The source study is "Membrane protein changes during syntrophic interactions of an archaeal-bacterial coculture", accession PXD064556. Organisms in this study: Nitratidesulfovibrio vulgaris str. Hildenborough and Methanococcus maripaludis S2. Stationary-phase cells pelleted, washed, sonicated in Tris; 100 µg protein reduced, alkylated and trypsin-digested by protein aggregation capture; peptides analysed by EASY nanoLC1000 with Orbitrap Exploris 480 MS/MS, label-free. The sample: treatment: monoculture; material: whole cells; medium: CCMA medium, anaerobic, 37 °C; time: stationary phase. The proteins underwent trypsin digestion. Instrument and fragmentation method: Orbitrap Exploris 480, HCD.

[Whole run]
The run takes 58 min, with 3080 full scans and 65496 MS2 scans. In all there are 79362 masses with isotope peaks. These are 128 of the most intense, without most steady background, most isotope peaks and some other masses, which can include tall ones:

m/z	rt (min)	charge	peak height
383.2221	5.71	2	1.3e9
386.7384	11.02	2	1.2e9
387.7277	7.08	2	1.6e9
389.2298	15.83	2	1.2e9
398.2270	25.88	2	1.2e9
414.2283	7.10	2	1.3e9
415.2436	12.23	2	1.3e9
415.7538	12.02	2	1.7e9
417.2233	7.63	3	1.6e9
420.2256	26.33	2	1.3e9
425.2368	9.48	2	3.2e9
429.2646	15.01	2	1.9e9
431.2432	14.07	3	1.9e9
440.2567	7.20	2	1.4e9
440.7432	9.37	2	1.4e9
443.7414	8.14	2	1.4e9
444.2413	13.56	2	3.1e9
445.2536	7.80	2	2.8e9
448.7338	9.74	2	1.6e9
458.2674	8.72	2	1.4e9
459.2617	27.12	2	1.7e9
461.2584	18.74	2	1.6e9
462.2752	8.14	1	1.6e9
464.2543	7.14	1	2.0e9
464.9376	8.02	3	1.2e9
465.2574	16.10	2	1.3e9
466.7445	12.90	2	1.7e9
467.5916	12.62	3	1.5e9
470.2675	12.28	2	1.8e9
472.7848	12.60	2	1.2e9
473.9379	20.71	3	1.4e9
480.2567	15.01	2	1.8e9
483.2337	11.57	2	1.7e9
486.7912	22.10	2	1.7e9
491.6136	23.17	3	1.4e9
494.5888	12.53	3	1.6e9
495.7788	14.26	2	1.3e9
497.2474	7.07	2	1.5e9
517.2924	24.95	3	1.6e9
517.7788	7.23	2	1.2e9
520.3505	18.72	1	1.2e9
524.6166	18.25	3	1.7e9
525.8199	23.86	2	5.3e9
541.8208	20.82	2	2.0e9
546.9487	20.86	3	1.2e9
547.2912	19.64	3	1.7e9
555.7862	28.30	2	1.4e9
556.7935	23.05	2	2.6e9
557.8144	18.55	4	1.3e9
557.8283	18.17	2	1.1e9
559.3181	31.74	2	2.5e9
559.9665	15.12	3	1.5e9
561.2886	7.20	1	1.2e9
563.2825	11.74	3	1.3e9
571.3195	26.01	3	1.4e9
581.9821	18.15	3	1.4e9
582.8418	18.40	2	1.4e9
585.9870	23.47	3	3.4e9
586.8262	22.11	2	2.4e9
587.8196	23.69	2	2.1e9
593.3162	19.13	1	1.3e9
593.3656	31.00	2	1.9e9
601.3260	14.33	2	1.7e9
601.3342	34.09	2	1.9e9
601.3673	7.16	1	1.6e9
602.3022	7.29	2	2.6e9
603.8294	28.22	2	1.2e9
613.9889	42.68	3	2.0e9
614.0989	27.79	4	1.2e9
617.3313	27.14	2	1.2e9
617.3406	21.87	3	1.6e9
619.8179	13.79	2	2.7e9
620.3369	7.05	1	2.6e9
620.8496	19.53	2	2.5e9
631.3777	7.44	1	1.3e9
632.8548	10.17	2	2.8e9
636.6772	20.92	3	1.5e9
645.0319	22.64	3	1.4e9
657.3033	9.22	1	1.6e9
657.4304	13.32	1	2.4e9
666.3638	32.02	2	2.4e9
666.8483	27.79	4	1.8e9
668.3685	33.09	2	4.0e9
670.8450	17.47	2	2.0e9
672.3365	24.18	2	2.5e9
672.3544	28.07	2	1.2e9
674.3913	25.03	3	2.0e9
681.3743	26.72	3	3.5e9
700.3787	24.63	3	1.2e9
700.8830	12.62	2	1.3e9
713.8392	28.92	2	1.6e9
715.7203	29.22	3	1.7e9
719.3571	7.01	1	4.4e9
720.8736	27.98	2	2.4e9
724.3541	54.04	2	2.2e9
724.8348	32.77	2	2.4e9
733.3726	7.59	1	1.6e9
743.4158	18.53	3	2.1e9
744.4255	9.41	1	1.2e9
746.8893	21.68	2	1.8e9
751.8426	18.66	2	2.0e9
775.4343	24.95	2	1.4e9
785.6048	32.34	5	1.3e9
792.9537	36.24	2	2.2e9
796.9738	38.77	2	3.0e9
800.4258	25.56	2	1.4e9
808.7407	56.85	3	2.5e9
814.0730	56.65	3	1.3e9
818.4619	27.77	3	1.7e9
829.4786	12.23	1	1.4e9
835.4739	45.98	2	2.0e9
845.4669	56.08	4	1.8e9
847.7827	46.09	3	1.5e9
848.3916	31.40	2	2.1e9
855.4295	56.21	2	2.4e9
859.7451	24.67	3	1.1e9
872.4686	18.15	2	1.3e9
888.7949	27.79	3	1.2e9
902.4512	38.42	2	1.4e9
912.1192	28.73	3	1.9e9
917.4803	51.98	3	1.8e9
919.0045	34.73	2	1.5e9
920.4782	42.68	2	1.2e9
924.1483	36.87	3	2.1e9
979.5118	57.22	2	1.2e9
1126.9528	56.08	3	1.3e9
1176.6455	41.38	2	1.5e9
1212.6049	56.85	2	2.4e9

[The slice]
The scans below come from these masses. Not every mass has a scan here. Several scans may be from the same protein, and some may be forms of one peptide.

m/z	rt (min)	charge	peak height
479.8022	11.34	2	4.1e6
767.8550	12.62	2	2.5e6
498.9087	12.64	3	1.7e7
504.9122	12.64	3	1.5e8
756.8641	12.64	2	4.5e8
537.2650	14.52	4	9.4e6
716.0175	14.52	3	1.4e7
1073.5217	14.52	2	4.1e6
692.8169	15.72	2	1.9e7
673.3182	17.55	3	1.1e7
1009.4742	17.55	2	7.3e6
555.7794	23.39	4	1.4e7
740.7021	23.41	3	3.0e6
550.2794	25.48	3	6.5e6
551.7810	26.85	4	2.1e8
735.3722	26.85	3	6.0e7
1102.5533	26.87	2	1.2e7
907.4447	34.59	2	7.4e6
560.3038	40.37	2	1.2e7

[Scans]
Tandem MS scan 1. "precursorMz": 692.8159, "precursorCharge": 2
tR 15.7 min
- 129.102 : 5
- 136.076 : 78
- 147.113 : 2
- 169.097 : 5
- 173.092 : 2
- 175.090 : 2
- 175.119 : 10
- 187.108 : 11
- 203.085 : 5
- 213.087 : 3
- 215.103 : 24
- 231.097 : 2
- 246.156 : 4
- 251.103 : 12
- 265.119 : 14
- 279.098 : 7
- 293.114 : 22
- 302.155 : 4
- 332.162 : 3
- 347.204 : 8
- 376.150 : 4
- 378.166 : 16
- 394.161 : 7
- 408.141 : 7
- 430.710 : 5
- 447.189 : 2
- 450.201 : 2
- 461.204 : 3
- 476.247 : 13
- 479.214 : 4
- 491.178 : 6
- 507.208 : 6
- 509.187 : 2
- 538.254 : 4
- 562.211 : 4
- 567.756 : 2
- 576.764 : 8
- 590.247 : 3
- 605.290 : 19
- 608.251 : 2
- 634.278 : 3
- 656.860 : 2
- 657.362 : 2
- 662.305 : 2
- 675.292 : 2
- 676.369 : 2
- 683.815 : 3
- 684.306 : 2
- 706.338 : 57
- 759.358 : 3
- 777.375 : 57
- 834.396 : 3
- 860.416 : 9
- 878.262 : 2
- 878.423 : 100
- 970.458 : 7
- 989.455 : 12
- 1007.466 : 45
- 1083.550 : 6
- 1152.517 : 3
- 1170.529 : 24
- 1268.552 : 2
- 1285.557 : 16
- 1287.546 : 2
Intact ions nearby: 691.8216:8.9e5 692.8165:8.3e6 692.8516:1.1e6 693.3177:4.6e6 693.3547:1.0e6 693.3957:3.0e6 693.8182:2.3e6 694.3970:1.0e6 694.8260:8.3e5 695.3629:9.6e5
Annotated peaks:
175.119 y1 +R
246.156 y2 +A
347.204 y3 +T
476.247 y4 +E
605.290 y5 +E
706.338 y6 +T
777.375 y7 +A
878.423 y8 +T
1007.466 y9 +E
1170.529 y10 +Y
1285.557 y11 +D
215.103 b2 +VD
378.166 b3 +Y
507.208 b4 +E
608.251 b5 +T
759.358 y7-H2O
860.416 y8-H2O
430.710 y8-H2O^2+
989.455 y9-H2O
1152.517 y10-H2O
576.764 y10-H2O^2+
634.278 y11-H2O^2+
590.247 b5-H2O
187.108 a2
479.214 a4
683.815 precursor-H2O^2+
684.306 precursor-NH3^2+
173.092 TA internal
213.087 ET-H2O internal
231.097 ET internal
251.103 DY-CO internal
265.119 YE-CO internal
279.098 DY internal
293.114 YE internal
376.150 YET-H2O internal
394.161 YET internal
408.141 DYE internal
509.187 DYET internal
136.076 imm Y
Peptide call: VDYETATEETAR
How sure: high
Source protein: Tungsten-containing formylmethanofuran dehydrogenase 2 subunit B (fwdB, Q6LWL8)

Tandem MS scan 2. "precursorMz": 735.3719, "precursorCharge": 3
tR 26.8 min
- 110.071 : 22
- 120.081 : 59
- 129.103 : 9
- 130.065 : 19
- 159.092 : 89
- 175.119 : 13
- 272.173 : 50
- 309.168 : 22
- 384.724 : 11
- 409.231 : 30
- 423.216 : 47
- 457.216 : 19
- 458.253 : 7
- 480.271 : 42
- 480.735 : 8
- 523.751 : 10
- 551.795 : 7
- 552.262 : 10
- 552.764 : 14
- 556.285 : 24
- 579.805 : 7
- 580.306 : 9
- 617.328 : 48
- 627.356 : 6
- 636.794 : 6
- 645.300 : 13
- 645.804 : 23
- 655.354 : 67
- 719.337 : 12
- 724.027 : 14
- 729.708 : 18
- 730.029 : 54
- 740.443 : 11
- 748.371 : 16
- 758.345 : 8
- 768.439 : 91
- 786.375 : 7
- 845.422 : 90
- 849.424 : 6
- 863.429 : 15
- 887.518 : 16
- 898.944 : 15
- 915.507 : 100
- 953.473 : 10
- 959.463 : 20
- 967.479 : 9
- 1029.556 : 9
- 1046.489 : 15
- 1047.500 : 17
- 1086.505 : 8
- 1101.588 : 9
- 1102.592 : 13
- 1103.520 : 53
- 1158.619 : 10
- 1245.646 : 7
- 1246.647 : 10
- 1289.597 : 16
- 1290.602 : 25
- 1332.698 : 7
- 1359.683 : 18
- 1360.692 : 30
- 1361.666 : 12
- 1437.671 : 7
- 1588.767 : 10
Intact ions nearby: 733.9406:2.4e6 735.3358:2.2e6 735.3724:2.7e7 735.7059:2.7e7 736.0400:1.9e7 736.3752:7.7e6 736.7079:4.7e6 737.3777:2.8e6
Annotated peaks:
175.119 y1 +R
272.173 y2 +P
409.231 y3 +H
480.271 y4 +A
617.328 y5 +H
309.168 y5^2+
748.371 y6 +M
845.422 y7 +P
423.216 y7^2+
959.463 y8 +N
1046.489 y9 +S
523.751 y9^2+
1103.520 y10 +G
552.262 y10^2+
1289.597 y11 +W
645.300 y11^2+
967.479 y17^2+
457.216 b4
556.285 b5 +V
655.354 b6 +V
768.439 b7 +L
384.724 b7^2+
915.507 b8 +F
458.253 b8^2+
1101.588 b9 +W
1158.619 b10 +G
579.805 b10^2+
1245.646 b11 +S
1359.683 b12 +N
636.794 y11-NH3^2+
627.356 a6
740.443 a7
887.518 a8
110.071 imm H
120.081 imm F
159.092 imm W
552.764 y10^2+ iso1
580.306 b10^2+ iso1
1047.500 y9 iso1
1246.647 b11 iso1
1290.602 y11 iso1
Peptide call: NRADVVLFWGSNPMHAHPR
How sure: high
Source protein: Tungsten-containing formylmethanofuran dehydrogenase 2 subunit B (fwdB, Q6LWL8)

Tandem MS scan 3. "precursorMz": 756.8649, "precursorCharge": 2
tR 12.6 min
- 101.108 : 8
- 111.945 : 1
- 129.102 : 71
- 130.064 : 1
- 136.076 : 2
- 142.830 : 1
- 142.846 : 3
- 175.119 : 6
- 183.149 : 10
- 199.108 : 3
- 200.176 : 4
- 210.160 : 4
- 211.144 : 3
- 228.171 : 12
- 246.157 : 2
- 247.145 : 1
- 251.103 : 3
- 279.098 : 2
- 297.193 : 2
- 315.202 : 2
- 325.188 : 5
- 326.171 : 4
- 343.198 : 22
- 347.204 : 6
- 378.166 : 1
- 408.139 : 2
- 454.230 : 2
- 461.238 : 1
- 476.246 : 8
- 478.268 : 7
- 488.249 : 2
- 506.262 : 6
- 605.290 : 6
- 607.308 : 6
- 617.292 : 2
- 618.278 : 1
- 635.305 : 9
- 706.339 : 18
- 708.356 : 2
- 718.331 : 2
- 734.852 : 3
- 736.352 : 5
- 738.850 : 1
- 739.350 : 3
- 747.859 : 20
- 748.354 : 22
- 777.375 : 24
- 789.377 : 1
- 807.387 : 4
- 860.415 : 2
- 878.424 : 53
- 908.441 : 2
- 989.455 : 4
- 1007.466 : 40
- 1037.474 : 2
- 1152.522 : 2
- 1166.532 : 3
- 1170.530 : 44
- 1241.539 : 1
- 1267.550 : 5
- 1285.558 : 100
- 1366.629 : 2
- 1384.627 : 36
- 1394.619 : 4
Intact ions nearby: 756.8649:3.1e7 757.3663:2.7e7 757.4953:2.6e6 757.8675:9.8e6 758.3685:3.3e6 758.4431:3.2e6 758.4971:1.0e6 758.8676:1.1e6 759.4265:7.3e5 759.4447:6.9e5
Against scan 1, the neutral mass is about 128.10 Da heavier. The peaks in common include that scan's y4, y5, y6, y7, y8, y9, y10 and y11. Moved by the same mass: that scan's b2 to 343.198 (b3 here), b3 to 506.262 (b4 here), b4 to 635.305 (b5 here), b5 to 736.352 (b6 here).
Annotated peaks:
175.119 y1 +R
246.157 y2 +A
347.204 y3 +T
476.246 y4 +E
605.290 y5 +E
706.339 y6 +T
777.375 y7 +A
878.424 y8 +T
1007.466 y9 +E
1170.530 y10 +Y
1285.558 y11 +D
1384.627 y12 +V
228.171 b2 +KV
343.198 b3 +D
506.262 b4 +Y
635.305 b5 +E
736.352 b6 +T
807.387 b7 +A
908.441 b8 +T
1037.474 b9 +E
1166.532 b10 +E
860.415 y8-H2O
989.455 y9-H2O
1152.522 y10-H2O
210.160 b2-H2O
211.144 b2-NH3
325.188 b3-H2O
326.171 b3-NH3
488.249 b4-H2O
617.292 b5-H2O
618.278 b5-NH3
789.377 b7-H2O
101.108 a1
200.176 a2
315.202 a3
478.268 a4
607.308 a5
708.356 a6
747.859 precursor-H2O^2+
748.354 precursor-NH3^2+
251.103 DY-CO internal
279.098 DY internal
378.166 VDY internal
408.139 DYE internal
136.076 imm Y
Peptide call: KVDYETATEETAR
How sure: high
Source protein: Tungsten-containing formylmethanofuran dehydrogenase 2 subunit B (fwdB, Q6LWL8)

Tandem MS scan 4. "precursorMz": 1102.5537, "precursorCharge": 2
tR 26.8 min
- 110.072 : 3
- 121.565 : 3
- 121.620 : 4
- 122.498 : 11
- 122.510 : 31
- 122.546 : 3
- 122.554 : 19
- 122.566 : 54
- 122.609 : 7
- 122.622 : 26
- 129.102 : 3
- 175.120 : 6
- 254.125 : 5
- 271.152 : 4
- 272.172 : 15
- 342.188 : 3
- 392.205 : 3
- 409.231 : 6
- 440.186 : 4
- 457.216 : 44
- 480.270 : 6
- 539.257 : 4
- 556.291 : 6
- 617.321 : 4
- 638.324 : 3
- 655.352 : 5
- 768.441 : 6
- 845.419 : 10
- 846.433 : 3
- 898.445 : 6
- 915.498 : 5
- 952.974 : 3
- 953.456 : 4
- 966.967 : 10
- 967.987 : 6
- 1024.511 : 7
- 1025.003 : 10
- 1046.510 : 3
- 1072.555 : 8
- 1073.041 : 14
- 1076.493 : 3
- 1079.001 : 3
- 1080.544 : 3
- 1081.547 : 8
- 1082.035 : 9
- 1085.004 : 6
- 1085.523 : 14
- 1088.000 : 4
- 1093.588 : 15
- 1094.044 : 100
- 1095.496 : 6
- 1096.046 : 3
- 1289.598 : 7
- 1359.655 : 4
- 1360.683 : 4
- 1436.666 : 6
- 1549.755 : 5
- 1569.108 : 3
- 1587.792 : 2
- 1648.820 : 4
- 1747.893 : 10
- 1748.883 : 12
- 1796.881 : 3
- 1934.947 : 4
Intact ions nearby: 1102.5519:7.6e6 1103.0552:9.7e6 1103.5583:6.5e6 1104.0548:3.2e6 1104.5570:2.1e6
Same neutral mass as scan 2, in a different charge state and at about the same time. Recurring here: scan 2's y1, y2, y3, y4, y5, y7, y9 and y11.
Annotated peaks:
175.120 y1 +R
272.172 y2 +P
409.231 y3 +H
480.270 y4 +A
617.321 y5 +H
845.419 y7 +PM
1046.510 y9 +SN
1289.598 y11 +WG
1436.666 y12 +F
1549.755 y13 +L
1648.820 y14 +V
1747.893 y15 +V
271.152 b2 +NR
342.188 b3 +A
457.216 b4 +D
556.291 b5 +V
655.352 b6 +V
768.441 b7 +L
915.498 b8 +F
1587.792 b14
898.445 b16^2+ +HA
966.967 b17^2+ +H
392.205 y3-NH3
1085.523 y10-H2O
254.125 b2-NH3
440.186 b4-NH3
539.257 b5-NH3
638.324 b6-NH3
1094.044 precursor-NH3^2+
110.072 imm H
1748.883 y15 iso1
Peptide call: NRADVVLFWGSNPMHAHPR
How sure: high
Source protein: Tungsten-containing formylmethanofuran dehydrogenase 2 subunit B (fwdB, Q6LWL8)

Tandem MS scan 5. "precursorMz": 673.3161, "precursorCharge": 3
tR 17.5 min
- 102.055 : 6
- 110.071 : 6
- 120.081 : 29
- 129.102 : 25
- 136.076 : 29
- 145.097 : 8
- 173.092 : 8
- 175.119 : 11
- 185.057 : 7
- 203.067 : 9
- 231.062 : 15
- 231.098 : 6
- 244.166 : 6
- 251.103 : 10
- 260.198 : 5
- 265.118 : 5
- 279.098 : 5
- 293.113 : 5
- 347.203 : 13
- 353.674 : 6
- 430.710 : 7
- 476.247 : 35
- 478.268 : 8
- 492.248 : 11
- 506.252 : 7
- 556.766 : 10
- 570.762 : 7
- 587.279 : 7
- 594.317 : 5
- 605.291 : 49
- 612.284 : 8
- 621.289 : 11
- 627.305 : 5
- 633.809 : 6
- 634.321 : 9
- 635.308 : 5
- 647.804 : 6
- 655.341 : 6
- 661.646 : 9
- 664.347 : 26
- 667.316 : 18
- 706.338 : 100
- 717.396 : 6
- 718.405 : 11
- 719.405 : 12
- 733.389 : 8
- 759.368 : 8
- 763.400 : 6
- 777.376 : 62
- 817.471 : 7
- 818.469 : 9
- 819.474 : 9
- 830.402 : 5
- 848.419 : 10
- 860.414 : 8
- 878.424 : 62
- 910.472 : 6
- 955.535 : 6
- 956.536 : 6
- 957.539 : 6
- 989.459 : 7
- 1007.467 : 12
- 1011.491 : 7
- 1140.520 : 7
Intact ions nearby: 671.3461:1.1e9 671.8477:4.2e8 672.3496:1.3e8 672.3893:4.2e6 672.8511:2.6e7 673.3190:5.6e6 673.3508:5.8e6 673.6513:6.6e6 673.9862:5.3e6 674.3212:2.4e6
Relative to scan 3, the neutral mass is about 505.21 Da heavier. Shared peaks include scan 3's y1, y3, y4, y5, y6, y7, y8 and y9. Shifted by that mass: scan 3's b2 to 733.389 (b6 here), b3 to 848.419 (b7 here), b5 to 1140.520 (b9 here).
Annotated peaks:
175.119 y1 +R
347.203 y3 +TA
476.247 y4 +E
605.291 y5 +E
706.338 y6 +T
353.674 y6^2+
777.376 y7 +A
878.424 y8 +T
1007.467 y9 +E
231.062 b2 +DD
634.321 b5 +FKK
733.389 b6 +V
848.419 b7 +D
1140.520 b9 +YE
570.762 b9^2+
621.289 b10^2+ +T
587.279 y5-H2O
759.368 y7-H2O
860.414 y8-H2O
430.710 y8-H2O^2+
989.459 y9-H2O
830.402 b7-H2O
612.284 b10-H2O^2+
647.804 b11-H2O^2+
203.067 a2
667.316 precursor-H2O^3+
145.097 TA-CO internal
173.092 TA internal
231.098 ET internal
251.103 DY-CO internal
265.118 YE-CO internal
279.098 DY internal
293.113 YE internal
102.055 imm E
120.081 imm F
136.076 imm Y
Peptide call: DDFKKVDYETATEETAR
How sure: high
Source protein: Tungsten-containing formylmethanofuran dehydrogenase 2 subunit B (fwdB, Q6LWL8)

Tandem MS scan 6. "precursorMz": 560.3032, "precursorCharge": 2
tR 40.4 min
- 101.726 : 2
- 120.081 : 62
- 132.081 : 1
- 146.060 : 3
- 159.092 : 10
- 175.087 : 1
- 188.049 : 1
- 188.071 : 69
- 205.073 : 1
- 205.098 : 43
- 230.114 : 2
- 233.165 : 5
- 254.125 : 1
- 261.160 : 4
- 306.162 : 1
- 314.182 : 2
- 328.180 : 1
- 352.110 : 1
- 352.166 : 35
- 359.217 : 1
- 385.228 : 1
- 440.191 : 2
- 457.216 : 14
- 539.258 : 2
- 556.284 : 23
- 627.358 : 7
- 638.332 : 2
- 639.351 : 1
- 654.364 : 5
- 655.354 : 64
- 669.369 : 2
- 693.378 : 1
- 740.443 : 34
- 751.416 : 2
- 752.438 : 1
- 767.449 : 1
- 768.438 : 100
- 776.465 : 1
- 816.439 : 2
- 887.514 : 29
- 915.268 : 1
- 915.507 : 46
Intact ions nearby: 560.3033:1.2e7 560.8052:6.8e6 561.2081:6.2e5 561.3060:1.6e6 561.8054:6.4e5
Relative to scan 4, this peptide measures about 1084.50 Da lighter. Shared peaks include scan 4's b4, b5, b6, b7 and b8. Shifted by that mass: scan 4's y11 to 205.098 (y1 here), y12 to 352.166 (y2 here).
Annotated peaks:
205.098 y1 +W
352.166 y2 +F
457.216 b4
556.284 b5 +V
655.354 b6 +V
328.180 b6^2+
768.438 b7 +L
915.507 b8 +F
254.125 b2-NH3
440.191 b4-NH3
539.258 b5-NH3
638.332 b6-NH3
751.416 b7-NH3
627.358 a6
740.443 a7
887.514 a8
233.165 LF-CO internal
261.160 LF internal
120.081 imm F
159.092 imm W
Peptide call: NRADVVLFW
How sure: high
Source protein: Tungsten-containing formylmethanofuran dehydrogenase 2 subunit B (fwdB, Q6LWL8)

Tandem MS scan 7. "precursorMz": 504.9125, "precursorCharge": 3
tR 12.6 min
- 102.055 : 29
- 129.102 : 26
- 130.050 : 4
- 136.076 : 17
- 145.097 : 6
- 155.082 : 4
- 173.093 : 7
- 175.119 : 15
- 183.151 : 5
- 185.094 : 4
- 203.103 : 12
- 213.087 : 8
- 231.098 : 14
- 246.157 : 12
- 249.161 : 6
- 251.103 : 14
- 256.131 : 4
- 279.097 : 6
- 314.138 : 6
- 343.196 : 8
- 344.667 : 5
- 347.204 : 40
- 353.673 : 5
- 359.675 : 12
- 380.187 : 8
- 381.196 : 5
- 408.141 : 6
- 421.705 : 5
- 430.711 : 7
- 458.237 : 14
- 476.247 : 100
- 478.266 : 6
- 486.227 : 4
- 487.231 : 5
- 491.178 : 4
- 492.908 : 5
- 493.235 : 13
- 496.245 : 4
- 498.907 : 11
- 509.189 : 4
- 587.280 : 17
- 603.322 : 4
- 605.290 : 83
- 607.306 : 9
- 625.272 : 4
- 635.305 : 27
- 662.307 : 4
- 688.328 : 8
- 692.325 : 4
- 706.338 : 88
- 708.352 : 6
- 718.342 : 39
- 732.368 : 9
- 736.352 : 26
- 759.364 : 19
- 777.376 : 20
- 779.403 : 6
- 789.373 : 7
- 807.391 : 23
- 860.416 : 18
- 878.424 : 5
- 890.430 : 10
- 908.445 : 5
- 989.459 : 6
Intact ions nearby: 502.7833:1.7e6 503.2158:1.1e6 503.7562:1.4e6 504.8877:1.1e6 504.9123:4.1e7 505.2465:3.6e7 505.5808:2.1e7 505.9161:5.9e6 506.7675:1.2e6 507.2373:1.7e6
The same neutral mass as scan 3, at another charge and at about the same time. The peaks in common include that scan's y1, y2, y3, y4, y5, y6, y7 and y8.
Annotated peaks:
175.119 y1 +R
246.157 y2 +A
347.204 y3 +T
476.247 y4 +E
605.290 y5 +E
706.338 y6 +T
353.673 y6^2+
777.376 y7 +A
878.424 y8 +T
343.196 b3 +KVD
635.305 b5 +YE
736.352 b6 +T
807.391 b7 +A
908.445 b8 +T
458.237 y4-H2O
587.280 y5-H2O
688.328 y6-H2O
344.667 y6-H2O^2+
759.364 y7-H2O
380.187 y7-H2O^2+
860.416 y8-H2O
430.711 y8-H2O^2+
989.459 y9-H2O
718.342 b6-H2O
359.675 b6-H2O^2+
789.373 b7-H2O
890.430 b8-H2O
607.306 a5
498.907 precursor-H2O^3+
145.097 TA-CO internal
155.082 TA-H2O internal
173.093 TA internal
203.103 ET-CO internal
213.087 ET-H2O internal
231.098 ET internal
251.103 DY-CO internal
279.097 DY internal
408.141 DYE internal
509.189 DYET internal
102.055 imm E
136.076 imm Y
Peptide call: KVDYETATEETAR
How sure: high
Source protein: Tungsten-containing formylmethanofuran dehydrogenase 2 subunit B (fwdB, Q6LWL8)

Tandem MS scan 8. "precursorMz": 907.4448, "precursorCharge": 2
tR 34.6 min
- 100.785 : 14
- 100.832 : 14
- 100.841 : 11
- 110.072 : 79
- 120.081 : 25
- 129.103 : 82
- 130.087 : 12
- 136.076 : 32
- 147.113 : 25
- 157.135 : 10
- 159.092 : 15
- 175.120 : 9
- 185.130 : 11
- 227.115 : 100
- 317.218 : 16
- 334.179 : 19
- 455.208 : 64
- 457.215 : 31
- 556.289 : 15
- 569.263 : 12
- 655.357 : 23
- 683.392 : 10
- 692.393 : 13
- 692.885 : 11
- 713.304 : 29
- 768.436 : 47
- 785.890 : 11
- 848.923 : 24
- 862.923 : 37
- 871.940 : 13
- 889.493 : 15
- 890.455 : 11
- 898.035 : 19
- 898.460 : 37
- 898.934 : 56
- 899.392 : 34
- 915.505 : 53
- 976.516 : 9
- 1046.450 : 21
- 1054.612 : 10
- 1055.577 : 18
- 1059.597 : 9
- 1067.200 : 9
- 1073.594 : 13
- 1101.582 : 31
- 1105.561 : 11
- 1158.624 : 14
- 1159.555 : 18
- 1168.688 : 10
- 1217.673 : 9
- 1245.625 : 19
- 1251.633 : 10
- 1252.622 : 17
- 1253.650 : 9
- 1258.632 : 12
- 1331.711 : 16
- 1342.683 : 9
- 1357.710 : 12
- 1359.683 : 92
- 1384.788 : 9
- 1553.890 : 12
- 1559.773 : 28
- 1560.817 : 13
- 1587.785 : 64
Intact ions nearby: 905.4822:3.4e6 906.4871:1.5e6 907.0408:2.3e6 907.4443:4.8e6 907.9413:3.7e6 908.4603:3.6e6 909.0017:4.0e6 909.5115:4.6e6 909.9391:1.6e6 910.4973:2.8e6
Compared with scan 4, the neutral mass is about 390.22 Da lighter. The peaks in common include that scan's b4, b5, b6, b7, b8 and b14. Moved by the same mass: that scan's y7 to 455.208 (y4 here), y11 to 899.392 (y8 here), y12 to 1046.450 (y9 here), y13 to 1159.555 (y10 here).
Annotated peaks:
227.115 y2 +HA
455.208 y4 +PM
713.304 y7 +GSN
899.392 y8 +W
1046.450 y9 +F
1159.555 y10 +L
457.215 b4
556.289 b5 +V
655.357 b6 +V
768.436 b7 +L
915.505 b8 +F
1101.582 b9 +W
1158.624 b10 +G
1245.625 b11 +S
1359.683 b12 +N
1587.785 b14 +PM
862.923 b15^2+ +H
785.890 b14-NH3^2+
1073.594 a9
1559.773 a14
898.934 precursor-NH3^2+
110.072 imm H
120.081 imm F
159.092 imm W
Peptide call: NRADVVLFWGSNPMHA
How sure: high
Source protein: Tungsten-containing formylmethanofuran dehydrogenase 2 subunit B (fwdB, Q6LWL8)

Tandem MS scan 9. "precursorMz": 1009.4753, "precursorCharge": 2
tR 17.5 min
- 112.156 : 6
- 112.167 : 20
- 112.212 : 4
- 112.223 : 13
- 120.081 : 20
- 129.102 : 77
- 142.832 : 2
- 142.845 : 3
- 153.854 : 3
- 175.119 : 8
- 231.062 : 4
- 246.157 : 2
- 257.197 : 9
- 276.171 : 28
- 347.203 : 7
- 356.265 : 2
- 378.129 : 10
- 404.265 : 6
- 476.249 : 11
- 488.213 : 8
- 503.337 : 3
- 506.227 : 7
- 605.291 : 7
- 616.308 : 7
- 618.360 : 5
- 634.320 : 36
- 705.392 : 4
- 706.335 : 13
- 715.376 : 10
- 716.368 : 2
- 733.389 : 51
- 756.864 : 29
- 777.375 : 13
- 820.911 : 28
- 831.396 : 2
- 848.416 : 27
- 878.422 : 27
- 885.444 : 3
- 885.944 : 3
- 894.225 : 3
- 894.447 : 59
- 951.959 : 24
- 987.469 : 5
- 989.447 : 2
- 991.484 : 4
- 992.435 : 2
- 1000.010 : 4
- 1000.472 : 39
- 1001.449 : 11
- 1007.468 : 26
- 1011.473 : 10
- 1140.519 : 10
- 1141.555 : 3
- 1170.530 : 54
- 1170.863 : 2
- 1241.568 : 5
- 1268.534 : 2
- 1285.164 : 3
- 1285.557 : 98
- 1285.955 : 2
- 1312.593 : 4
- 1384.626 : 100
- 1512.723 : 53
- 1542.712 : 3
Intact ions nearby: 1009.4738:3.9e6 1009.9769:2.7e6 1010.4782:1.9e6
Same neutral mass as scan 5, at another charge and at about the same time. Shared peaks include scan 5's y1, y3, y4, y5, y6, y7, y8 and y9.
Annotated peaks:
175.119 y1 +R
246.157 y2 +A
347.203 y3 +T
476.249 y4 +E
605.291 y5 +E
706.335 y6 +T
777.375 y7 +A
878.422 y8 +T
1007.468 y9 +E
1170.530 y10 +Y
1285.557 y11 +D
1384.626 y12 +V
1512.723 y13 +K
756.864 y13^2+
820.911 y14^2+ +K
894.447 y15^2+ +F
951.959 y16^2+ +D
231.062 b2 +DD
378.129 b3 +F
506.227 b4 +K
634.320 b5 +K
733.389 b6 +V
848.416 b7 +D
1011.473 b8 +Y
1140.519 b9 +E
1241.568 b10 +T
1312.593 b11 +A
1542.712 b13 +TE
989.447 y9-H2O
1268.534 y11-NH3
885.444 y15-H2O^2+
488.213 b4-H2O
616.308 b5-H2O
715.376 b6-H2O
716.368 b6-NH3
831.396 b7-NH3
705.392 a6
1000.472 precursor-H2O^2+
257.197 KK internal
276.171 FK internal
356.265 KKV internal
404.265 FKK internal
503.337 FKKV internal
120.081 imm F
885.944 y15-H2O^2+ iso1
Peptide call: DDFKKVDYETATEETAR
How sure: high
Source protein: Tungsten-containing formylmethanofuran dehydrogenase 2 subunit B (fwdB, Q6LWL8)

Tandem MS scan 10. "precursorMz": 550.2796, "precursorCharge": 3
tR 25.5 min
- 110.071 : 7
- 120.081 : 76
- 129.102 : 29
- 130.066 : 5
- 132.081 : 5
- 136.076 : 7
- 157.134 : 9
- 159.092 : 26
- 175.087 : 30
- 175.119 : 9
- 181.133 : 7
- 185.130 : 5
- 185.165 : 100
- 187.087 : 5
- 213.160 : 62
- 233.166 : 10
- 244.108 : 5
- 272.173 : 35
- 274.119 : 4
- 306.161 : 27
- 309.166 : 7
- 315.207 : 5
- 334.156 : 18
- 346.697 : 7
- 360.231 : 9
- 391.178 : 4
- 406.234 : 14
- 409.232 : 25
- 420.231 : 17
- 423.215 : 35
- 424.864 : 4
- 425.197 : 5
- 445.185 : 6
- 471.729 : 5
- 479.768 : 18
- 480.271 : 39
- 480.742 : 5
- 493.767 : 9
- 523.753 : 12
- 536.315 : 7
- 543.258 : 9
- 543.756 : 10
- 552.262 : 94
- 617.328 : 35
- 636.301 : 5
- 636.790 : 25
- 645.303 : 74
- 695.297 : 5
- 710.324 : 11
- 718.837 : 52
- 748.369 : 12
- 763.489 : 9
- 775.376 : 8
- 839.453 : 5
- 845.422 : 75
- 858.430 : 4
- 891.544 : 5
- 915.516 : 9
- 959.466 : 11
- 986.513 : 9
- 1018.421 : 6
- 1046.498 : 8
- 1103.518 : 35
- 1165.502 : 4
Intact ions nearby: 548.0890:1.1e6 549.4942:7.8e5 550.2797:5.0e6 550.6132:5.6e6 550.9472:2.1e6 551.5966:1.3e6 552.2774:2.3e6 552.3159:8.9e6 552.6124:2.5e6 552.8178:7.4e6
Against scan 4, the neutral mass is about 555.28 Da lighter. Shared peaks include that scan's y1, y2, y3, y4, y5, y7 and y9. Moved by the same mass: scan 4's b7 to 213.160 (b2 here), b8 to 360.231 (b3 here).
Annotated peaks:
175.119 y1 +R
272.173 y2 +P
409.232 y3 +H
480.271 y4 +A
617.328 y5 +H
309.166 y5^2+
748.369 y6 +M
845.422 y7 +P
423.215 y7^2+
959.466 y8 +N
1046.498 y9 +S
523.753 y9^2+
1103.518 y10 +G
552.262 y10^2+
645.303 y11^2+ +W
718.837 y12^2+ +F
775.376 y13^2+ +L
213.160 b2 +VL
360.231 b3 +F
543.258 y10-H2O^2+
636.301 y11-H2O^2+
636.790 y11-NH3^2+
710.324 y12-NH3^2+
185.165 a2
244.108 WG internal
306.161 FW-CO internal
334.156 FW internal
391.178 FWG internal
445.185 WGSN internal
110.071 imm H
120.081 imm F
159.092 imm W
543.756 y10-H2O^2+ iso1
Peptide call: VLFWGSNPMHAHPR
How sure: high
Source protein: Tungsten-containing formylmethanofuran dehydrogenase 2 subunit B (fwdB, Q6LWL8)

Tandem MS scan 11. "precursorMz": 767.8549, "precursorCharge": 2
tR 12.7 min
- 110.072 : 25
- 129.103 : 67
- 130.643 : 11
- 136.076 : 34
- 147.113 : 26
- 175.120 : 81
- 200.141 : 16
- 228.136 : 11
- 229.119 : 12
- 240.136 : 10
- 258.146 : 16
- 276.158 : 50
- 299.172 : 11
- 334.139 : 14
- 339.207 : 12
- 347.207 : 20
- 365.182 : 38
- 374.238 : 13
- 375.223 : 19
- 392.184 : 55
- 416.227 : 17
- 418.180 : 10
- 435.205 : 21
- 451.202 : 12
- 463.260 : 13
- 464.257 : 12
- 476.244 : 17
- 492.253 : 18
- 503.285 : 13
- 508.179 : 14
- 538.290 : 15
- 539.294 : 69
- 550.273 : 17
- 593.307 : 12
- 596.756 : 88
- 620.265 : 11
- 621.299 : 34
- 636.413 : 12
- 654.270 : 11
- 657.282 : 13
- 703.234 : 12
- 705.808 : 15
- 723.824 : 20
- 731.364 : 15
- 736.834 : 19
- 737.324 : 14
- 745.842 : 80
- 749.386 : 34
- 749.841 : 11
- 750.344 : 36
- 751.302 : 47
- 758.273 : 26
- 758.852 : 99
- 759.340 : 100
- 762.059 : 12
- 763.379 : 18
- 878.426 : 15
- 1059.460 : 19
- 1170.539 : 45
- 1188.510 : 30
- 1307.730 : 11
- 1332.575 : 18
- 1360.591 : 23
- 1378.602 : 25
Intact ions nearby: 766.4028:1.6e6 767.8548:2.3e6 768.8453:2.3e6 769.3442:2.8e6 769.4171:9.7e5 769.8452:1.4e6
Relative to scan 7, this peptide measures about 21.98 Da heavier. Recurring here: that scan's y1, y3, y4 and y8. Moved by the same mass: that scan's b3 to 365.182, b5 to 657.282.
Annotated peaks:
175.120 y1 +R
347.207 y3 +TA
476.244 y4 +E
878.426 y8
1170.539 y10 +YE
654.270 y11^2+ +D[+21.9819]
365.182 b3 +KVD[+21.9819]
657.282 b5 +YE
1059.460 b9
1188.510 b10 +E
1360.591 b12 +TA
758.852 precursor-H2O^2+
759.340 precursor-NH3^2+
136.076 imm Y
Peptide call: KVDYETATEETAR and a sodium ion in place of a proton (+21.982 Da), position not fixed by the fragments
How sure: fairly high
Source protein: Tungsten-containing formylmethanofuran dehydrogenase 2 subunit B (fwdB, Q6LWL8)

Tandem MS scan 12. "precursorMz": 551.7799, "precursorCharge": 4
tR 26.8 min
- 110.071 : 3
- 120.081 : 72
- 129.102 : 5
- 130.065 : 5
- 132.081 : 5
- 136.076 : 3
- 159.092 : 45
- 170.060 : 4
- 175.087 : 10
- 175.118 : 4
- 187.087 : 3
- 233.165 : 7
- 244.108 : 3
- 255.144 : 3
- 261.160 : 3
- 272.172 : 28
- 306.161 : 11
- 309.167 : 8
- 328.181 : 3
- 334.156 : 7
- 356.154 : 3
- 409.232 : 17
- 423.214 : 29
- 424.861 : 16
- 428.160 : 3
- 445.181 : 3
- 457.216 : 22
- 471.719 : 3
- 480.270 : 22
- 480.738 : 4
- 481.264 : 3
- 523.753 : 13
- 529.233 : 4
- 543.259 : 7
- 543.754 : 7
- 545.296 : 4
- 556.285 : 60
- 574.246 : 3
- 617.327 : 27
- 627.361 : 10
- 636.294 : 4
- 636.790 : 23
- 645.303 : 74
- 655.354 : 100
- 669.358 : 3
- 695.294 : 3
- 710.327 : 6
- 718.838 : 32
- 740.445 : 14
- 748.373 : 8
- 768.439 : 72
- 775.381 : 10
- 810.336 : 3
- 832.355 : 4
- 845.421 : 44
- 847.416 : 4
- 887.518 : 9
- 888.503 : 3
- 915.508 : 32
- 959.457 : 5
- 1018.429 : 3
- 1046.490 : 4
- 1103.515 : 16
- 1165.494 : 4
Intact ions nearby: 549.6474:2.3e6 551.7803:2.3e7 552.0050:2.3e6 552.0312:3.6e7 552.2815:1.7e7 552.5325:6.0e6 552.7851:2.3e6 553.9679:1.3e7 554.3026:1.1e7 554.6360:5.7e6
Same neutral mass as scan 4, at another charge and at about the same time. The peaks in common include scan 4's b8, y1, y2, y3, y4, y5, y7 and y9.
Annotated peaks:
175.118 y1 +R
272.172 y2 +P
409.232 y3 +H
480.270 y4 +A
617.327 y5 +H
309.167 y5^2+
748.373 y6 +M
845.421 y7 +P
423.214 y7^2+
959.457 y8 +N
1046.490 y9 +S
523.753 y9^2+
1103.515 y10 +G
645.303 y11^2+ +W
718.838 y12^2+ +F
775.381 y13^2+ +L
457.216 b4
556.285 b5 +V
655.354 b6 +V
328.181 b6^2+
768.439 b7 +L
915.508 b8 +F
255.144 y2-NH3
471.719 y8-NH3^2+
543.259 y10-H2O^2+
543.754 y10-NH3^2+
636.294 y11-H2O^2+
636.790 y11-NH3^2+
710.327 y12-NH3^2+
627.361 a6
740.445 a7
887.518 a8
233.165 LF-CO internal
244.108 WG internal
261.160 LF internal
306.161 FW-CO internal
334.156 FW internal
356.154 GSNP internal
445.181 WGSN internal
110.071 imm H
120.081 imm F
159.092 imm W
Peptide call: NRADVVLFWGSNPMHAHPR
How sure: high
Source protein: Tungsten-containing formylmethanofuran dehydrogenase 2 subunit B (fwdB, Q6LWL8)

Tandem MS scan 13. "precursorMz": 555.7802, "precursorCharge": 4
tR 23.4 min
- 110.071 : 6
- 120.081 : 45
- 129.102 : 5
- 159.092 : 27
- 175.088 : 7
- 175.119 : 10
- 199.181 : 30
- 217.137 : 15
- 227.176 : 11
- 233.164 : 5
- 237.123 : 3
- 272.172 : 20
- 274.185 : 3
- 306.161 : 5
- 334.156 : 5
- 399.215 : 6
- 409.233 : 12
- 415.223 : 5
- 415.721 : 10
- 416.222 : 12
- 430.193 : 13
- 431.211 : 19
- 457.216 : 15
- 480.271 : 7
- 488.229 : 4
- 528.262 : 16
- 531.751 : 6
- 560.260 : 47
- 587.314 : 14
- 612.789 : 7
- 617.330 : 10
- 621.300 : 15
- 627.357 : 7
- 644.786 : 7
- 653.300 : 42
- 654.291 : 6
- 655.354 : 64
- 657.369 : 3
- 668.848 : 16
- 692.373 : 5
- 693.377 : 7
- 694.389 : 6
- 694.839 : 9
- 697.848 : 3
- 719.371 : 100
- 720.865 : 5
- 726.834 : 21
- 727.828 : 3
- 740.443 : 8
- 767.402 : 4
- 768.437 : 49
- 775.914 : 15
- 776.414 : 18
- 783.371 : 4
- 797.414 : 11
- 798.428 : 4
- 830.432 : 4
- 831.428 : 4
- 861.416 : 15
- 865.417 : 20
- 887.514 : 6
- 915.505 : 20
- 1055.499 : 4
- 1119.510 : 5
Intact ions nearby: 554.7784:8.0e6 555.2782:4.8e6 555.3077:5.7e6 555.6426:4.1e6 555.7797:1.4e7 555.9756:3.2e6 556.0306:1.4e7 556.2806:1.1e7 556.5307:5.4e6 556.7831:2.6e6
Compared with scan 2, this peptide measures about 16.00 Da heavier. Recurring here: that scan's b6, b7, b8, y1, y2, y3, y4 and y5. Moved by the same mass, divided by the ion's charge: scan 2's y7 to 861.416, y7^2+ to 431.211, y9^2+ to 531.751, y10 to 1119.510, y10^2+ to 560.260.
Annotated peaks:
175.119 y1 +R
272.172 y2 +P
409.233 y3 +H
480.271 y4 +A
617.330 y5 +H
861.416 y7 +PM[+15.9949]
431.211 y7^2+
488.229 y8^2+ +N
531.751 y9^2+ +S
1119.510 y10 +G
560.260 y10^2+
653.300 y11^2+ +W
726.834 y12^2+ +F
783.371 y13^2+ +L
457.216 b4
655.354 b6 +VV
768.437 b7 +L
915.505 b8 +F
797.414 y7-CH4SO
399.215 y7-CH4SO^2+
528.262 y10-CH4SO^2+
621.300 y11-CH4SO^2+
644.786 y11-NH3^2+
694.839 y12-CH4SO^2+
627.357 a6
740.443 a7
887.514 a8
306.161 FW-CO internal
334.156 FW internal
110.071 imm H
120.081 imm F
159.092 imm W
Peptide call: NRADVVLFWGSNPM[+15.9949]HAHPR
How sure: high
Source protein: Tungsten-containing formylmethanofuran dehydrogenase 2 subunit B (fwdB, Q6LWL8)

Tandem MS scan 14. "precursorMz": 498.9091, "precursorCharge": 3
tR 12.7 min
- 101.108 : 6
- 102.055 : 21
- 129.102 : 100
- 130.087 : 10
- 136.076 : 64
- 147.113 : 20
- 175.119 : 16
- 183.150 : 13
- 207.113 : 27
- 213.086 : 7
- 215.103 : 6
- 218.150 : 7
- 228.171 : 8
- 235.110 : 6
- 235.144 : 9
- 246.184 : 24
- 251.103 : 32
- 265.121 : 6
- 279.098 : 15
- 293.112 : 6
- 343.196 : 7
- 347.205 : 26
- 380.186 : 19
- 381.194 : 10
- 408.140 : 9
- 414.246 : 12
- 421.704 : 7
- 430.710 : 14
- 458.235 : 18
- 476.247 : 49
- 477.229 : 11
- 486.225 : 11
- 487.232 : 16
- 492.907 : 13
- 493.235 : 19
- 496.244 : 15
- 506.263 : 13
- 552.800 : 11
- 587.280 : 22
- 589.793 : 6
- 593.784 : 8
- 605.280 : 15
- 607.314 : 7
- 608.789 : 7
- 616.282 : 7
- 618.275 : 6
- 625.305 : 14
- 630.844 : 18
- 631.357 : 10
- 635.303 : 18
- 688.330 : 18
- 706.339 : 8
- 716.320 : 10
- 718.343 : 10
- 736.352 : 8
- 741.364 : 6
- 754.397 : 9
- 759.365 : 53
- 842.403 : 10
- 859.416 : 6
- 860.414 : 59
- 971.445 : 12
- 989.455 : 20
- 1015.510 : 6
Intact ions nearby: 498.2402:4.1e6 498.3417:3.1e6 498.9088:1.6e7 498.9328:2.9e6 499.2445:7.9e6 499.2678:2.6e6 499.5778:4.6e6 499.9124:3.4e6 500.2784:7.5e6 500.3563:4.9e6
Against scan 3, this peptide measures about 18.01 Da lighter. Recurring here: scan 3's b2, b3, b4, b5, b6, y1, y3 and y4. Moved by the same mass: scan 3's y6 to 688.330, y7 to 759.365, y8 to 860.414, y9 to 989.455.
Annotated peaks:
175.119 y1 +R
347.205 y3 +TA
476.247 y4 +E
688.330 y6 +T[-18.0106]E
759.365 y7 +A
380.186 y7^2+
860.414 y8 +T
430.710 y8^2+
989.455 y9 +E
228.171 b2 +KV
343.196 b3 +D
506.263 b4 +Y
635.303 b5 +E
736.352 b6 +T
458.235 y4-H2O
587.280 y5-H2O
842.403 y8-H2O
421.704 y8-H2O^2+
971.445 y9-H2O
486.225 y9-H2O^2+
618.275 b5-NH3
718.343 b6-H2O
616.282 b11-H2O^2+
101.108 a1
607.314 a5
492.907 precursor-H2O^3+
493.235 precursor-NH3^3+
213.086 T[-18.0106]E internal
215.103 VD internal
251.103 DY-CO internal
265.121 YE-CO internal
279.098 DY internal
293.112 YE internal
408.140 DYE internal
102.055 imm E
136.076 imm Y
Peptide call: KVDYETAT[-18.0106]EETAR
How sure: medium
Competing matches: KVDYETATE[-18.0106]ETAR, very low
Source protein: Tungsten-containing formylmethanofuran dehydrogenase 2 subunit B (fwdB, Q6LWL8)

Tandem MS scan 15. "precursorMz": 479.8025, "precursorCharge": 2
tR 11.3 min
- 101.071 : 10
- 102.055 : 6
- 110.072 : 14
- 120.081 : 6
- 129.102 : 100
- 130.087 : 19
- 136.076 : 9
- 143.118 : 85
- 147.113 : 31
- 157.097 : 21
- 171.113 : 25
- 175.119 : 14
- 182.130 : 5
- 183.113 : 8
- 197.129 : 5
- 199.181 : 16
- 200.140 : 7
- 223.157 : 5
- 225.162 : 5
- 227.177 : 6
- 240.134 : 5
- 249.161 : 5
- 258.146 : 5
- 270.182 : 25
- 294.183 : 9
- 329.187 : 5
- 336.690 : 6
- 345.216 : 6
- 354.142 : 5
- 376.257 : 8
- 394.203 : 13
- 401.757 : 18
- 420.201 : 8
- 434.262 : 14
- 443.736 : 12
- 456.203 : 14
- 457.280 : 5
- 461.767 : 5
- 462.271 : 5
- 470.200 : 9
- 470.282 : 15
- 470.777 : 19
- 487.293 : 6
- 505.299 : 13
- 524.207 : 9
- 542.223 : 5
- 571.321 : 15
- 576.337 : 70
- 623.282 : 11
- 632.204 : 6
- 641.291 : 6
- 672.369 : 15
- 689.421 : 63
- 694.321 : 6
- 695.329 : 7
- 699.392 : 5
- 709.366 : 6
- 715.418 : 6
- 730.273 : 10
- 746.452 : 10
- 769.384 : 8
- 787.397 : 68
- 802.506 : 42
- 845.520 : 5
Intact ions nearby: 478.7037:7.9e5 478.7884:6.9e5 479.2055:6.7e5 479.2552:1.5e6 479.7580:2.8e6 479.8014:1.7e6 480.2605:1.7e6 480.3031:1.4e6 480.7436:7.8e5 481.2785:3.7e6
Annotated peaks:
147.113 y1 +K
376.257 y3 +KT
505.299 y4 +E
576.337 y5 +A
689.421 y6 +L
345.216 y6^2+
802.506 y7 +L
401.757 y7^2+
157.097 b2 +GV
270.182 b3 +L
130.087 y1-NH3
487.293 y4-H2O
129.102 a2
199.181 LL-CO internal
227.177 LL internal
240.134 EK-H2O internal
258.146 EK internal
102.055 imm E
Peptide call: GVLLAEKTK
How sure: high
Source protein: Tungsten-containing formylmethanofuran dehydrogenase 2 subunit B (fwdB, Q6LWL8)

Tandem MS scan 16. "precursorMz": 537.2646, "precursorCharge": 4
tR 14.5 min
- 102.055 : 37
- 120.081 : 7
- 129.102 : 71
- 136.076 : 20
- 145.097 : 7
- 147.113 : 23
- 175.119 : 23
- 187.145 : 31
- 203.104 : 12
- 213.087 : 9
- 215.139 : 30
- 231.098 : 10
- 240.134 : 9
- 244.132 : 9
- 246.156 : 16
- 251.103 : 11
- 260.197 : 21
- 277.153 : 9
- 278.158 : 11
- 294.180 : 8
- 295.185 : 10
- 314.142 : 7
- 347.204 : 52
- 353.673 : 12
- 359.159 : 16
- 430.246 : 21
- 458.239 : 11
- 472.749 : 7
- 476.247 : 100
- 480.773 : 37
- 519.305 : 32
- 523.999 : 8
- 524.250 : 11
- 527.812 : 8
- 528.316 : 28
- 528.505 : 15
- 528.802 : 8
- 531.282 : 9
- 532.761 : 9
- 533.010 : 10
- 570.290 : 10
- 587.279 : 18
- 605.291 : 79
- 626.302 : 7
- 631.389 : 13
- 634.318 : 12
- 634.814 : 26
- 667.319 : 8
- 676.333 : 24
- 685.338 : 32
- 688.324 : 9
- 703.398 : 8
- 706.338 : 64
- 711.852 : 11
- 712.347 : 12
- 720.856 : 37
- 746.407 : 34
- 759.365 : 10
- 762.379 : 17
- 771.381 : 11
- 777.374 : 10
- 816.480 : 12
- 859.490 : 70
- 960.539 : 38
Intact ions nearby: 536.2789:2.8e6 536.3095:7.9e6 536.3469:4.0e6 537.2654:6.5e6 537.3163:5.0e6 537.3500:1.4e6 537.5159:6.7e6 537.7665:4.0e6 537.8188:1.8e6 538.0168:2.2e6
Relative to scan 9, this peptide measures about 128.09 Da heavier. Recurring here: that scan's y1, y2, y3, y4, y5, y6 and y7. Shifted by that mass: scan 9's b2 to 359.159 (b3 here), b4 to 634.318 (b5 here).
Annotated peaks:
175.119 y1 +R
246.156 y2 +A
347.204 y3 +T
476.247 y4 +E
605.291 y5 +E
706.338 y6 +T
353.673 y6^2+
777.374 y7 +A
244.132 b2 +KD
359.159 b3 +D
634.318 b5 +FK
570.290 b9^2+
634.814 b10^2+ +E
685.338 b11^2+ +T
720.856 b12^2+ +A
771.381 b13^2+ +T
458.239 y4-H2O
587.279 y5-H2O
688.324 y6-H2O
759.365 y7-H2O
626.302 b10-NH3^2+
676.333 b11-H2O^2+
711.852 b12-H2O^2+
712.347 b12-NH3^2+
762.379 b13-H2O^2+
532.761 precursor-H2O^4+
533.010 precursor-NH3^4+
203.104 ET-CO internal
213.087 ET-H2O internal
231.098 ET internal
102.055 imm E
120.081 imm F
136.076 imm Y
Peptide call: KDDFKKVDYETATEETAR
How sure: high
Source protein: Tungsten-containing formylmethanofuran dehydrogenase 2 subunit B (fwdB, Q6LWL8)

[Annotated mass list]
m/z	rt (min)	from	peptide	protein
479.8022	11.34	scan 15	GVLLAEKTK	fwdB
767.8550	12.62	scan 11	KVDYETATEETAR + a sodium ion in place of a proton (+21.982 Da) (site open)	fwdB
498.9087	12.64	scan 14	KVDYETAT[-18.0106]EETAR (site uncertain)	fwdB
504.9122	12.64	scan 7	KVDYETATEETAR	fwdB
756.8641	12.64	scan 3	KVDYETATEETAR	fwdB
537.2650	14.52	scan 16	KDDFKKVDYETATEETAR	fwdB
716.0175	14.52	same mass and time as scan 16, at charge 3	KDDFKKVDYETATEETAR	fwdB
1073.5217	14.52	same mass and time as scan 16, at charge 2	KDDFKKVDYETATEETAR	fwdB
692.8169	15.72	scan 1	VDYETATEETAR	fwdB
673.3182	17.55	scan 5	DDFKKVDYETATEETAR	fwdB
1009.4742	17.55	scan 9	DDFKKVDYETATEETAR	fwdB
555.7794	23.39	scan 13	NRADVVLFWGSNPM[+15.9949]HAHPR	fwdB
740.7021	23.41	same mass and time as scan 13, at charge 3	NRADVVLFWGSNPM[+15.9949]HAHPR	fwdB
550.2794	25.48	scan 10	VLFWGSNPMHAHPR	fwdB
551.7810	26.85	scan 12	NRADVVLFWGSNPMHAHPR	fwdB
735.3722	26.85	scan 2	NRADVVLFWGSNPMHAHPR	fwdB
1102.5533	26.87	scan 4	NRADVVLFWGSNPMHAHPR	fwdB
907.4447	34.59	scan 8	NRADVVLFWGSNPMHA	fwdB
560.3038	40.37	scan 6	NRADVVLFW	fwdB

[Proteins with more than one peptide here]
- Scans 1, 2, 3, 4, 5, 6, 7, 8, 9, 10, 11, 12, 13, 14, 15 and 16: 9 peptides of Tungsten-containing formylmethanofuran dehydrogenase 2 subunit B (fwdB, Q6LWL8). These scans cover residues 61-78, 102-110 and 143-161 of its 434 residues.